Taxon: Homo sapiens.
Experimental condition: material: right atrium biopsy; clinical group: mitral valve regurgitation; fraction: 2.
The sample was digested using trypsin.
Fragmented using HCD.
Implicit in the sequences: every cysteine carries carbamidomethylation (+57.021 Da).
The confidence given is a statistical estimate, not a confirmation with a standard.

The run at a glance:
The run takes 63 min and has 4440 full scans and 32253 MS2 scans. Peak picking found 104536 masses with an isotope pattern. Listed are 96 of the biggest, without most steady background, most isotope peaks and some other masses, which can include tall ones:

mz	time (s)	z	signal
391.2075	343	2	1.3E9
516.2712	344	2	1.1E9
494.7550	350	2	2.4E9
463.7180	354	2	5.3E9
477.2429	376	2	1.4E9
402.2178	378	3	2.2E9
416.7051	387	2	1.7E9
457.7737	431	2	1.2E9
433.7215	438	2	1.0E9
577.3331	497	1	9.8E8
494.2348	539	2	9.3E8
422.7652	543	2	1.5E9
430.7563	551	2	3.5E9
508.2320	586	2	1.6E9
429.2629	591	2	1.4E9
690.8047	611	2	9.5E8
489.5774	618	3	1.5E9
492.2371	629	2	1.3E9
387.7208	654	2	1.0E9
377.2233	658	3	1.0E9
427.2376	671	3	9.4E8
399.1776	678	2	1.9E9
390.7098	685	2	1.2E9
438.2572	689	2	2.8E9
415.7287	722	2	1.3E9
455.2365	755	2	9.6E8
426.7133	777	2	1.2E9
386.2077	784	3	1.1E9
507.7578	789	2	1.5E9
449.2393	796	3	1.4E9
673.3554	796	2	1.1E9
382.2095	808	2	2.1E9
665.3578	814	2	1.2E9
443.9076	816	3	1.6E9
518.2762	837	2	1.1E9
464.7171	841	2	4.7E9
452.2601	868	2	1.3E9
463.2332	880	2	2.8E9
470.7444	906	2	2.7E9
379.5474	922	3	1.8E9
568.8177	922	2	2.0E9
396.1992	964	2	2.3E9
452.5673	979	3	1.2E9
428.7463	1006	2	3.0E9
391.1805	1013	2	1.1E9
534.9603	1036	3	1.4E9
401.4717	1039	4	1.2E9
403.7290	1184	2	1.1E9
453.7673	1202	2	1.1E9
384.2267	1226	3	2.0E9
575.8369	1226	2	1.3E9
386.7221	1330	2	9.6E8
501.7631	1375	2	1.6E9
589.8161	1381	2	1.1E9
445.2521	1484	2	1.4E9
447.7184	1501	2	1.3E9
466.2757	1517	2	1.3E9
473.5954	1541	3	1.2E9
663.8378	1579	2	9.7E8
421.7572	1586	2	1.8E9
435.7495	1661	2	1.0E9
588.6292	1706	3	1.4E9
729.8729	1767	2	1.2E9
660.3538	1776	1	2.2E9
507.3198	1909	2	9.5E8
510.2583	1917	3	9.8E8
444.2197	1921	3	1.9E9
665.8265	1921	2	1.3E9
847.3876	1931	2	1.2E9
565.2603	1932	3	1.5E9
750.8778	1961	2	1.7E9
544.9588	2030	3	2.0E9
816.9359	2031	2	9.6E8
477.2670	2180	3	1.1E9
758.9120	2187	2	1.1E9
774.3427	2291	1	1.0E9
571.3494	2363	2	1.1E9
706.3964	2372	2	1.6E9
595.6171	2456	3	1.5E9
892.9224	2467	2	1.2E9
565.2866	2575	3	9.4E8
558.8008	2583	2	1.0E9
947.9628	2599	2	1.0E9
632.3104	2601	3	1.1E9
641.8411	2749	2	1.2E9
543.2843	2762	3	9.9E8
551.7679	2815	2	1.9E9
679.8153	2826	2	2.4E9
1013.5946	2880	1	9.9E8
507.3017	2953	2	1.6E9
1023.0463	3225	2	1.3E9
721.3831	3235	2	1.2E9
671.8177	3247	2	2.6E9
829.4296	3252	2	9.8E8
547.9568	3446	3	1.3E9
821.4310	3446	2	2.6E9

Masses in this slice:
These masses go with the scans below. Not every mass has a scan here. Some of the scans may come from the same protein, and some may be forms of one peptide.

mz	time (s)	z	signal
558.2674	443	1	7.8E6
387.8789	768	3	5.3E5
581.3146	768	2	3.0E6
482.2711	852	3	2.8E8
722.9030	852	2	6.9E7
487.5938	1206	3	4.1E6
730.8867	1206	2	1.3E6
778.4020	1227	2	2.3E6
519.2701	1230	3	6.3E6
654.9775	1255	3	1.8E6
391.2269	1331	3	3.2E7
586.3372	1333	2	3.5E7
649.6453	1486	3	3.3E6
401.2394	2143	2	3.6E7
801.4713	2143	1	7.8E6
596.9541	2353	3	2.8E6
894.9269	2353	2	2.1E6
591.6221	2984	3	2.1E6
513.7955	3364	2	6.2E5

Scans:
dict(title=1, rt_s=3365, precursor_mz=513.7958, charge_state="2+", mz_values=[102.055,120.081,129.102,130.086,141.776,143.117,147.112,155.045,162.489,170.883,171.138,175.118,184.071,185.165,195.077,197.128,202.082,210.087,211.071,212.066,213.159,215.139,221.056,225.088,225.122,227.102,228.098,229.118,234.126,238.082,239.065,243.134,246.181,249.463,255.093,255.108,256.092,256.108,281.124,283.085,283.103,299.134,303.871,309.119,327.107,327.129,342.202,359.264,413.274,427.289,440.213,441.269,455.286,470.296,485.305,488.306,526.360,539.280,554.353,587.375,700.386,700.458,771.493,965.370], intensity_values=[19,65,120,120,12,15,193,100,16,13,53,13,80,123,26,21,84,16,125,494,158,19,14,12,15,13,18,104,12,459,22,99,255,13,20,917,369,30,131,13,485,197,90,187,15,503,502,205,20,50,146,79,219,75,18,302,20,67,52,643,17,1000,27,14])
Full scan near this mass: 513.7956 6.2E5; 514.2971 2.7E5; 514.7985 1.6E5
Putative IDs: unidentified

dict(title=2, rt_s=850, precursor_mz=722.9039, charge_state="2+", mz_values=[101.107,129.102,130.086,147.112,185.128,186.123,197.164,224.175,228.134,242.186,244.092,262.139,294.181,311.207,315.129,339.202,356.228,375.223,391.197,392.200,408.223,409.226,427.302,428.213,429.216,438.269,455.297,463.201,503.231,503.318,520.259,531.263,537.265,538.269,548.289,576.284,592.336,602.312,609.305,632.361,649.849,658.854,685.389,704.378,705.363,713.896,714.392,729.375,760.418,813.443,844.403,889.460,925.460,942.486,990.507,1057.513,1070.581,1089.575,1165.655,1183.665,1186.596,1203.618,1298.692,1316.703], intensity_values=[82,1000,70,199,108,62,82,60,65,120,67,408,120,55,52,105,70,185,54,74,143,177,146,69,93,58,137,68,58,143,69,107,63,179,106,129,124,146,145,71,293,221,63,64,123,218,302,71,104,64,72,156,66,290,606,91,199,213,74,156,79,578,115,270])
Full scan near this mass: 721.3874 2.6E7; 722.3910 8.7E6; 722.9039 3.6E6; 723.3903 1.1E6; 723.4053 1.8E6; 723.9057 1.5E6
Putative IDs:
- KLNVTEQEKIDK [firm, 99%]
Source protein: Alpha-enolase (ENO1, P06733)
Fragment matches: {"147.112": "y1", "262.139": "y2", "375.223": "y3", "503.318": "y4", "632.361": "y5", "760.418": "y6", "889.460": "y7", "990.507": "y8", "1089.575": "y9", "1203.618": "y10", "602.312": "y10(2+)", "1316.703": "y11", "658.854": "y11(2+)", "242.186": "b2", "356.228": "b3", "455.297": "b4", "685.389": "b6", "813.443": "b7", "942.486": "b8", "1070.581": "b9", "1183.665": "b10", "592.336": "b10(2+)", "1298.692": "b11", "649.849": "b11(2+)", "129.102": "y1-H2O", "130.086": "y1-NH3", "1186.596": "y10-NH3", "224.175": "b2-H2O", "339.202": "b3-NH3", "438.269": "b4-NH3", "925.460": "b8-NH3", "1165.655": "b10-H2O", "101.107": "a1", "427.302": "a4", "713.896": "parent-H2O(2+)", "714.392": "parent-NH3(2+)", "228.134": "int(LN)"}

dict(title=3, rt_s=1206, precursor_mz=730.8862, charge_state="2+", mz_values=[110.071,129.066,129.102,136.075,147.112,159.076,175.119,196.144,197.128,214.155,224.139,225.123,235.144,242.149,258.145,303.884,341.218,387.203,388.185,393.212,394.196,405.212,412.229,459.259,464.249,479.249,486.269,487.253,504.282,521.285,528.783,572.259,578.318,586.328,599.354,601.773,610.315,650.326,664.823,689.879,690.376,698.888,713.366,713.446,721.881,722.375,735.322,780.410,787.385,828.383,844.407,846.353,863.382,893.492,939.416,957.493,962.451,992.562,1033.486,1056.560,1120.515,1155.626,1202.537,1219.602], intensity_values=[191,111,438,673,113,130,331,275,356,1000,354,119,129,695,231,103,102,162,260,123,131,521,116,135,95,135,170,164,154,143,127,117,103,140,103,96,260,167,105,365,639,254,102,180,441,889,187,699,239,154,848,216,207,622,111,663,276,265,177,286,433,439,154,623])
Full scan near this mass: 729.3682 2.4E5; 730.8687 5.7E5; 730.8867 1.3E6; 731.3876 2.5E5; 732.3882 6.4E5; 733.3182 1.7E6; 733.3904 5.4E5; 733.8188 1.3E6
Putative IDs:
- QLYVLGHEAM[Oxidation]KR [firm, 99%]
Source protein: Ubiquitin-like modifier-activating enzyme 1 (UBA1, P22314)
Fragment matches: {"175.119": "y1", "521.285": "y4", "650.326": "y5", "787.385": "y6", "394.196": "y6(2+)", "844.407": "y7", "957.493": "y8", "479.249": "y8(2+)", "1056.560": "y9", "528.783": "y9(2+)", "610.315": "y10(2+)", "242.149": "b2", "405.212": "b3", "504.282": "b4", "586.328": "y5-CH4SO", "780.410": "y7-CH4SO", "893.492": "y8-CH4SO", "992.562": "y9-CH4SO", "1155.626": "y10-CH4SO", "578.318": "y10-CH4SO(2+)", "224.139": "b2-H2O", "225.123": "b2-NH3", "387.203": "b3-H2O", "388.185": "b3-NH3", "486.269": "b4-H2O", "487.253": "b4-NH3", "599.354": "b5-H2O", "214.155": "a2", "698.888": "parent-CH4SO(2+)", "721.881": "parent-H2O(2+)", "722.375": "parent-NH3(2+)", "110.071": "Imm-H", "136.075": "Imm-Y"}

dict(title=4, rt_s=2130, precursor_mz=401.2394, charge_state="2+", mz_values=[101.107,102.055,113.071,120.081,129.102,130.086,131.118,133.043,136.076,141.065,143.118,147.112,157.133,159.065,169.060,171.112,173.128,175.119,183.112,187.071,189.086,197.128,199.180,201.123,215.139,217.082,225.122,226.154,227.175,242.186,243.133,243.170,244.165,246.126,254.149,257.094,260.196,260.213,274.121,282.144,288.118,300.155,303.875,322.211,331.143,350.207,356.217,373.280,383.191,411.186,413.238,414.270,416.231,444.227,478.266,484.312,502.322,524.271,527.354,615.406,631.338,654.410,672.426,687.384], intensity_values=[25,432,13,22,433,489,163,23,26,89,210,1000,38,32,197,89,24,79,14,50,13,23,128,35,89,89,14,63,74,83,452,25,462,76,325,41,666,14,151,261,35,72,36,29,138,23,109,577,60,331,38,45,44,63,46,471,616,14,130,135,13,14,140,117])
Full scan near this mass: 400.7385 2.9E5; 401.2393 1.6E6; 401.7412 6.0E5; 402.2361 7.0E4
Putative IDs:
- EGLELLK [good, 95%]
Source protein: Alpha-enolase (ENO1, P06733) (or a close relative)
Fragment matches: {"147.112": "y1", "260.196": "y2", "373.280": "y3", "502.322": "y4", "615.406": "y5", "672.426": "y6", "187.071": "b2", "300.155": "b3", "129.102": "y1-H2O", "130.086": "y1-NH3", "242.186": "y2-H2O", "243.170": "y2-NH3", "484.312": "y4-H2O", "169.060": "b2-H2O", "282.144": "b3-H2O", "411.186": "b4-H2O", "524.271": "b5-H2O", "102.055": "a1", "143.118": "int(GL-CO)", "171.112": "int(GL)", "199.180": "int(LL-CO)", "215.139": "int(LE-CO)", "225.122": "int(LE-H2O)", "227.175": "int(LL)", "243.133": "int(LE)", "356.217": "int(LEL)", "413.238": "int(GLEL)", "101.107": "Imm-K"}

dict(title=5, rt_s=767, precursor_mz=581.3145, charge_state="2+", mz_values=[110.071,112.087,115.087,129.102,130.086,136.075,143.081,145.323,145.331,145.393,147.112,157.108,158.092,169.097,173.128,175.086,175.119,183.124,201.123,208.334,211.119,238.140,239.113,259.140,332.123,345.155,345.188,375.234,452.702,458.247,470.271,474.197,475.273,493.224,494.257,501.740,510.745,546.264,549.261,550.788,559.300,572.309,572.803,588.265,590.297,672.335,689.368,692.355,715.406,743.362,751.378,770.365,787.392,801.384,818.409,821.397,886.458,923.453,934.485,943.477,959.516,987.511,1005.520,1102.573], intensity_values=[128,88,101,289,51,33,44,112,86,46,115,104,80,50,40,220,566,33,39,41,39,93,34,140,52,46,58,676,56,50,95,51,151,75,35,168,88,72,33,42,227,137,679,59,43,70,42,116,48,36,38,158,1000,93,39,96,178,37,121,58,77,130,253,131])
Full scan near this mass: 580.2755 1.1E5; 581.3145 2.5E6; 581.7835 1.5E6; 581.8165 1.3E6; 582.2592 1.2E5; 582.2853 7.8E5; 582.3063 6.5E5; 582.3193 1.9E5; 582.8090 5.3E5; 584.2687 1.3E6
Putative IDs:
- RAIETTDVTR [firm, 99%]
Source protein: Ubiquitin carboxyl-terminal hydrolase 47 (USP47, Q96K76)
Fragment matches: {"175.119": "y1", "375.234": "y3", "692.355": "y6", "821.397": "y7", "934.485": "y8", "1005.520": "y9", "470.271": "b4", "787.392": "b7", "886.458": "b8", "987.511": "b9", "494.257": "b9(2+)", "157.108": "y1-H2O", "158.092": "y1-NH3", "259.140": "y2-NH3", "211.119": "b2-NH3", "770.365": "b7-NH3", "959.516": "a9", "572.309": "parent-H2O(2+)", "572.803": "parent-NH3(2+)", "173.128": "int(VT-CO)", "201.123": "int(VT)", "112.087": "Imm-R-NH3"}

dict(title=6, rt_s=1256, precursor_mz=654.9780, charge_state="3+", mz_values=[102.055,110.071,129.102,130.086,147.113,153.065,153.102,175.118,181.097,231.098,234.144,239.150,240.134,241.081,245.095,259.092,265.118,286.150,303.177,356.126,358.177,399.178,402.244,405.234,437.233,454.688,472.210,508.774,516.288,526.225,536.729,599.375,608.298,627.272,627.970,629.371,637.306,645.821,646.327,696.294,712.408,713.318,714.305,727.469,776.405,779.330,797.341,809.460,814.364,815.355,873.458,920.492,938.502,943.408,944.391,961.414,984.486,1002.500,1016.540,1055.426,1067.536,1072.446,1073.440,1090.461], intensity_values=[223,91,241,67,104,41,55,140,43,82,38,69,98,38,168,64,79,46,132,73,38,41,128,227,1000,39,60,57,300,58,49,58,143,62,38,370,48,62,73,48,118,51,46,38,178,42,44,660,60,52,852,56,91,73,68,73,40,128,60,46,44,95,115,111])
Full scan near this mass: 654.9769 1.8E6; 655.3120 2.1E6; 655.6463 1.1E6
Putative IDs:
- QKNGDTSTEEPM[Oxidation]LNVQR [firm, 99%]
Source protein: Small ribosomal subunit protein mS34 (MRPS34, P82930)
Fragment matches: {"175.118": "y1", "303.177": "y2", "402.244": "y3", "516.288": "y4", "629.371": "y5", "776.405": "y6", "873.458": "y7", "437.233": "y7(2+)", "1002.500": "y8", "961.414": "b9", "1090.461": "b10", "286.150": "y2-NH3", "712.408": "y6-CH4SO", "809.460": "y7-CH4SO", "405.234": "y7-CH4SO(2+)", "938.502": "y8-CH4SO", "984.486": "y8-H2O", "239.150": "b2-H2O", "240.134": "b2-NH3", "526.225": "b5-NH3", "627.272": "b6-NH3", "713.318": "b7-H2O", "714.305": "b7-NH3", "814.364": "b8-H2O", "815.355": "b8-NH3", "943.408": "b9-H2O", "944.391": "b9-NH3", "472.210": "b9-H2O(2+)", "1072.446": "b10-H2O", "1073.440": "b10-NH3", "536.729": "b10-H2O(2+)", "231.098": "int(TE)", "241.081": "int(EE-H2O)", "245.095": "int(PM[Oxidation])", "259.092": "int(EE)", "358.177": "int(PM[Oxidation]L)", "102.055": "Imm-E"}

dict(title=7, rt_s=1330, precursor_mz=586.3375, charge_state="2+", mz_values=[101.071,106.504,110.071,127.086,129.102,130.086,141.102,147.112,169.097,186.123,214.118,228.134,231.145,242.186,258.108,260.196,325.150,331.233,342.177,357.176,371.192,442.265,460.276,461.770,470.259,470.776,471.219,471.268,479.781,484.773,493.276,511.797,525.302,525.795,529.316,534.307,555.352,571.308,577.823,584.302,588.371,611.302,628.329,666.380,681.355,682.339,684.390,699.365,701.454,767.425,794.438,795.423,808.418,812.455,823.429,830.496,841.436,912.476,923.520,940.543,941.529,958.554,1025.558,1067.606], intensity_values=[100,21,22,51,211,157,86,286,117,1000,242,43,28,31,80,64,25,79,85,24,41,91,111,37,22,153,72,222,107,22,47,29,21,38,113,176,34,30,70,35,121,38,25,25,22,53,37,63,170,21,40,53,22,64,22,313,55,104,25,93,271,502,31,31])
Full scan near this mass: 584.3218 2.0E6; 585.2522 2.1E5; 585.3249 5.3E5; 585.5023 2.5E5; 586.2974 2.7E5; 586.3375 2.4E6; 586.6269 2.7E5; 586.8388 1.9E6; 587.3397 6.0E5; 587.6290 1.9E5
Putative IDs:
- NVQELKEAIK [firm, 99%]
Source protein: Collagen alpha-1(VI) chain (COL6A1, P12109)
Fragment matches: {"147.112": "y1", "260.196": "y2", "331.233": "y3", "460.276": "y4", "588.371": "y5", "701.454": "y6", "830.496": "y7", "958.554": "y8", "479.781": "y8(2+)", "529.316": "y9(2+)", "214.118": "b2", "342.177": "b3", "471.219": "b4", "584.302": "b5", "841.436": "b7", "912.476": "b8", "1025.558": "b9", "129.102": "y1-H2O", "130.086": "y1-NH3", "242.186": "y2-H2O", "442.265": "y4-H2O", "940.543": "y8-H2O", "941.529": "y8-NH3", "470.776": "y8-H2O(2+)", "471.268": "y8-NH3(2+)", "325.150": "b3-NH3", "823.429": "b7-H2O", "186.123": "a2", "577.823": "parent-NH3(2+)", "228.134": "int(VQ)", "258.108": "int(QE)", "357.176": "int(VQE)", "371.192": "int(QEL)", "470.259": "int(VQEL)", "101.071": "Imm-Q"}

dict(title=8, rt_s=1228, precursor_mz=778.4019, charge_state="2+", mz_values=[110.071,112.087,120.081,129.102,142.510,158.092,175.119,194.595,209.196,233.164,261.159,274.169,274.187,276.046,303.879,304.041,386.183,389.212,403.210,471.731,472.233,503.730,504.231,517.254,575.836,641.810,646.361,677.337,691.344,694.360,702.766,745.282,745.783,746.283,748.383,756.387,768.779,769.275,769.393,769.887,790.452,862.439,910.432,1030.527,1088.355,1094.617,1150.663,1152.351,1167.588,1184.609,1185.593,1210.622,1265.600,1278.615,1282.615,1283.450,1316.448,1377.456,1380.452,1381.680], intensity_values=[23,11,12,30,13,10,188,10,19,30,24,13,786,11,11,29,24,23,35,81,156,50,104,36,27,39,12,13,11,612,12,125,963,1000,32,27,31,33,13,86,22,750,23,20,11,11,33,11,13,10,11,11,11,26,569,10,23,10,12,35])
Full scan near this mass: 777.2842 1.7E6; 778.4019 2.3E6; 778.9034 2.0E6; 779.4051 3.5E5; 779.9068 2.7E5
Putative IDs:
- FLTAGRTDPAHDVR [firm, 99%]
Source protein: Collagen alpha-1(VI) chain (COL6A1, P12109)
Fragment matches: {"175.119": "y1", "274.187": "y2", "389.212": "y3", "694.360": "y6", "910.432": "y8", "261.159": "b2", "646.361": "b6", "862.439": "b8", "1030.527": "b10", "1167.588": "b11", "1282.615": "b12", "641.810": "b12(2+)", "1381.680": "b13", "691.344": "b13(2+)", "158.092": "y1-NH3", "677.337": "y6-NH3", "1278.615": "y12-NH3", "471.731": "b9-NH3(2+)", "233.164": "a2", "769.393": "parent-H2O(2+)", "769.887": "parent-NH3(2+)", "110.071": "Imm-H", "112.087": "Imm-R-NH3", "120.081": "Imm-F"}

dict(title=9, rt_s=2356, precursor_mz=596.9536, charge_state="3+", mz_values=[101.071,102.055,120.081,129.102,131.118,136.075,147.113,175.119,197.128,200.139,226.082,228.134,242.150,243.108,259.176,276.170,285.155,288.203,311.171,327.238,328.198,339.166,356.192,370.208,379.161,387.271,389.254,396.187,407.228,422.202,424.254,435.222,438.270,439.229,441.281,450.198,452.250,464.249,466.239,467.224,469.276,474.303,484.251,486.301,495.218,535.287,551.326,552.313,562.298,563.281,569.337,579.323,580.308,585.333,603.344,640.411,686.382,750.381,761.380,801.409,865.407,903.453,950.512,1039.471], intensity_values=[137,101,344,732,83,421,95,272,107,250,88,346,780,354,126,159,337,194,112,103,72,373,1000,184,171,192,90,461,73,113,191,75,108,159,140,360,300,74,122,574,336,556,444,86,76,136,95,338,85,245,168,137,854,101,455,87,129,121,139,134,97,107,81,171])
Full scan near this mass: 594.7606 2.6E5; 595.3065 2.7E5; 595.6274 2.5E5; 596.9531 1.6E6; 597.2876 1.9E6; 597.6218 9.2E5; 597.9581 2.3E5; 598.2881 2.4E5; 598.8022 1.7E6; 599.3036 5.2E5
Putative IDs:
- FKLQEDYDM[Oxidation]ESVLR [firm, 99%]
Source protein: Serpin B9 (SERPINB9, P50453)
Fragment matches: {"175.119": "y1", "288.203": "y2", "387.271": "y3", "474.303": "y4", "603.344": "y5", "750.381": "y6", "865.407": "y7", "276.170": "b2", "389.254": "b3", "761.380": "b6", "1039.471": "b8", "585.333": "y5-H2O", "686.382": "y6-CH4SO", "801.409": "y7-CH4SO", "101.071": "Imm-Q", "102.055": "Imm-E", "120.081": "Imm-F", "136.075": "Imm-Y"}

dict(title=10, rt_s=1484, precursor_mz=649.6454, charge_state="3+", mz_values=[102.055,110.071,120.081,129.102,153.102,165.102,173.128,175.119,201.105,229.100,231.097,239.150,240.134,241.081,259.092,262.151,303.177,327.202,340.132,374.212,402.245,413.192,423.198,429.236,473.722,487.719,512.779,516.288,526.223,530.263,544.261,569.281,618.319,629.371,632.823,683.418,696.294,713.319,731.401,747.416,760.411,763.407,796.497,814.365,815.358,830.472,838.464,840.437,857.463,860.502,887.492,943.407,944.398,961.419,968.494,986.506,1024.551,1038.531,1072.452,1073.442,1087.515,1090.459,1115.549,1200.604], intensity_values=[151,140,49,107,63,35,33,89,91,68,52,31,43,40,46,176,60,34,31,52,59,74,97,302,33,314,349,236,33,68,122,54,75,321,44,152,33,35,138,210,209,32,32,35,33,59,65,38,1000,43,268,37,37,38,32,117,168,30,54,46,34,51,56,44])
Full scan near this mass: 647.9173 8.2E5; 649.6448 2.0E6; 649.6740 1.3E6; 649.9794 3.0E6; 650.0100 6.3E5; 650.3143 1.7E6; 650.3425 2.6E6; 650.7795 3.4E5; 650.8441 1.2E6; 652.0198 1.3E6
Compared with scan 6, this peptide measures about 16.00 Da lighter. The peaks in common include that scan's b9, b10, y1, y2, y3, y4 and y5. Moved by the same mass, divided by the ion's charge: that scan's y6 to 760.411, y7 to 857.463, y7(2+) to 429.236, y8 to 986.506.
Putative IDs:
- QKNGDTSTEEPMLNVQR [firm, 99%]
Source protein: Small ribosomal subunit protein mS34 (MRPS34, P82930)
Fragment matches: {"175.119": "y1", "303.177": "y2", "402.245": "y3", "516.288": "y4", "629.371": "y5", "760.411": "y6", "857.463": "y7", "429.236": "y7(2+)", "986.506": "y8", "1115.549": "y9", "961.419": "b9", "1090.459": "b10", "840.437": "y7-NH3", "968.494": "y8-H2O", "239.150": "b2-H2O", "240.134": "b2-NH3", "120.081": "b2-H2O(2+)", "526.223": "b5-NH3", "713.319": "b7-H2O", "814.365": "b8-H2O", "815.358": "b8-NH3", "943.407": "b9-H2O", "944.398": "b9-NH3", "1072.452": "b10-H2O", "1073.442": "b10-NH3", "201.105": "int(PM-CO)", "229.100": "int(PM)", "231.097": "int(TE)", "241.081": "int(EE-H2O)", "259.092": "int(EE)", "327.202": "int(LNV)", "102.055": "Imm-E"}

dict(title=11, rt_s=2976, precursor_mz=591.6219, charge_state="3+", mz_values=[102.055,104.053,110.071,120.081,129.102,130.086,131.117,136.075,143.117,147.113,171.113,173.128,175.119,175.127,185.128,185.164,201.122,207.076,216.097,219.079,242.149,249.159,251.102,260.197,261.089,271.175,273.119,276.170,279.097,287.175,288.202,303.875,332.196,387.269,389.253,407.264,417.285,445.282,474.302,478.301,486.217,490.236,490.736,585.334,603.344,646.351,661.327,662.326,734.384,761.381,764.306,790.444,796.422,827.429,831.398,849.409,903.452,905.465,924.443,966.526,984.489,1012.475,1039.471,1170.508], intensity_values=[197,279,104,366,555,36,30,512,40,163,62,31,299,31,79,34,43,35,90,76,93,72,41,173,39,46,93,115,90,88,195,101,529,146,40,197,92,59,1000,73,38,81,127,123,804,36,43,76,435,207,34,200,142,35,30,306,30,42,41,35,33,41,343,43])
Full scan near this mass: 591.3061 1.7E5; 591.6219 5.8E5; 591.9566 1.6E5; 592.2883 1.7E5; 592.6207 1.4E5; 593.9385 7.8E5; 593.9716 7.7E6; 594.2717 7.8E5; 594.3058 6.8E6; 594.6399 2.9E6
Against scan 9, the neutral mass is about 16.00 Da lighter. The peaks in common include scan 9's b3, b6, b8, y1, y2, y3, y4 and y5. Moved by the same mass: scan 9's y6 to 734.384, y7 to 849.409.
Putative IDs:
- FKLQEDYDMESVLR [firm, 98%]
Source protein: Serpin B9 (SERPINB9, P50453)
Fragment matches: {"175.119": "y1", "288.202": "y2", "387.269": "y3", "474.302": "y4", "603.344": "y5", "734.384": "y6", "849.409": "y7", "1012.475": "y8", "276.170": "b2", "389.253": "b3", "646.351": "b5", "761.381": "b6", "924.443": "b7", "1039.471": "b8", "1170.508": "b9", "271.175": "y2-NH3", "585.334": "y5-H2O", "831.398": "y7-H2O", "242.149": "int(LQ)", "251.102": "int(DY-CO)", "261.089": "int(ME)", "279.097": "int(DY)", "486.217": "int(LQED)", "102.055": "Imm-E", "104.053": "Imm-M", "120.081": "Imm-F", "136.075": "Imm-Y"}

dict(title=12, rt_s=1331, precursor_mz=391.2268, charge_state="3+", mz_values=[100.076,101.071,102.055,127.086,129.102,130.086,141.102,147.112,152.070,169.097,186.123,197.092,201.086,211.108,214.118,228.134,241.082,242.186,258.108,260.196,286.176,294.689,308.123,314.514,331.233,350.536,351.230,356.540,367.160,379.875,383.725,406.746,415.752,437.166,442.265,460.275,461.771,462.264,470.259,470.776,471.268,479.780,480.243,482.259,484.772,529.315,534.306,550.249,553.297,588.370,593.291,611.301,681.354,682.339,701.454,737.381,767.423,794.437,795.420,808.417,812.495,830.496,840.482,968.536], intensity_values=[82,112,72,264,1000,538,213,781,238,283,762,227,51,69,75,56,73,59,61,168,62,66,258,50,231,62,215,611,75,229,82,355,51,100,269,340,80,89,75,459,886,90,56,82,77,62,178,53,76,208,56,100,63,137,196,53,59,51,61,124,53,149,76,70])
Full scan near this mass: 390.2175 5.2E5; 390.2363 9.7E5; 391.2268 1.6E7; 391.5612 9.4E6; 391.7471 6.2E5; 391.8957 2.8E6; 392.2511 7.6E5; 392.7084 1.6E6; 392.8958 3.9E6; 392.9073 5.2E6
Same neutral mass as scan 7, in a different charge state and at about the same time. Shared peaks include that scan's y2, y3, y4, y5, y6, y7, y8(2+) and y9(2+).
Putative IDs:
- NVQELKEAIK [firm, 99%]
Source protein: Collagen alpha-1(VI) chain (COL6A1, P12109)
Fragment matches: {"147.112": "y1", "260.196": "y2", "331.233": "y3", "460.275": "y4", "588.370": "y5", "294.689": "y5(2+)", "701.454": "y6", "351.230": "y6(2+)", "830.496": "y7", "415.752": "y7(2+)", "479.780": "y8(2+)", "529.315": "y9(2+)", "214.118": "b2", "129.102": "y1-H2O", "130.086": "y1-NH3", "242.186": "y2-H2O", "442.265": "y4-H2O", "286.176": "y5-NH3(2+)", "406.746": "y7-H2O(2+)", "470.776": "y8-H2O(2+)", "471.268": "y8-NH3(2+)", "197.092": "b2-NH3", "186.123": "a2", "201.086": "int(EA)", "228.134": "int(VQ)", "258.108": "int(QE)", "470.259": "int(VQEL)", "101.071": "Imm-Q", "102.055": "Imm-E"}

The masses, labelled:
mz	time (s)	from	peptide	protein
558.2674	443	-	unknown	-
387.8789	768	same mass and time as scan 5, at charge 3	RAIETTDVTR	USP47
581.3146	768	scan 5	RAIETTDVTR	USP47
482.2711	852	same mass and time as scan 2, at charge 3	KLNVTEQEKIDK	ENO1
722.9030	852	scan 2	KLNVTEQEKIDK	ENO1
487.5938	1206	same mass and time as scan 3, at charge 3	QLYVLGHEAM[Oxidation]KR	UBA1
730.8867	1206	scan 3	QLYVLGHEAM[Oxidation]KR	UBA1
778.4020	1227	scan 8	FLTAGRTDPAHDVR	COL6A1
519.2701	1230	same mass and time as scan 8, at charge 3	FLTAGRTDPAHDVR	COL6A1
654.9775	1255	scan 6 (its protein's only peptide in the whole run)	QKNGDTSTEEPM[Oxidation]LNVQR	MRPS34 (rests on one peptide)
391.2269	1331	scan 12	NVQELKEAIK	COL6A1
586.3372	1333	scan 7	NVQELKEAIK	COL6A1
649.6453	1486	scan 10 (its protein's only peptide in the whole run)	QKNGDTSTEEPMLNVQR	MRPS34 (rests on one peptide)
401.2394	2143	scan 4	EGLELLK	ENO1 (or a close relative)
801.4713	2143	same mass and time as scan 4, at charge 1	EGLELLK	ENO1 (or a close relative)
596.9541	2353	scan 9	FKLQEDYDM[Oxidation]ESVLR	SERPINB9
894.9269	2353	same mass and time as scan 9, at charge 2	FKLQEDYDM[Oxidation]ESVLR	SERPINB9
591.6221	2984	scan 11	FKLQEDYDMESVLR	SERPINB9
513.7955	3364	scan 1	unknown	-

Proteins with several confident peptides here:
- Scans 2 and 4: 2 peptides of Alpha-enolase (ENO1, P06733). These scans cover residues 81-92 and 222-228 of its 434 residues. 1 of the peptides could also come from a close relative.
- Scans 7, 8 and 12: 2 peptides of Collagen alpha-1(VI) chain (COL6A1, P12109). These scans cover residues 683-692 and 859-872 of its 1028 residues.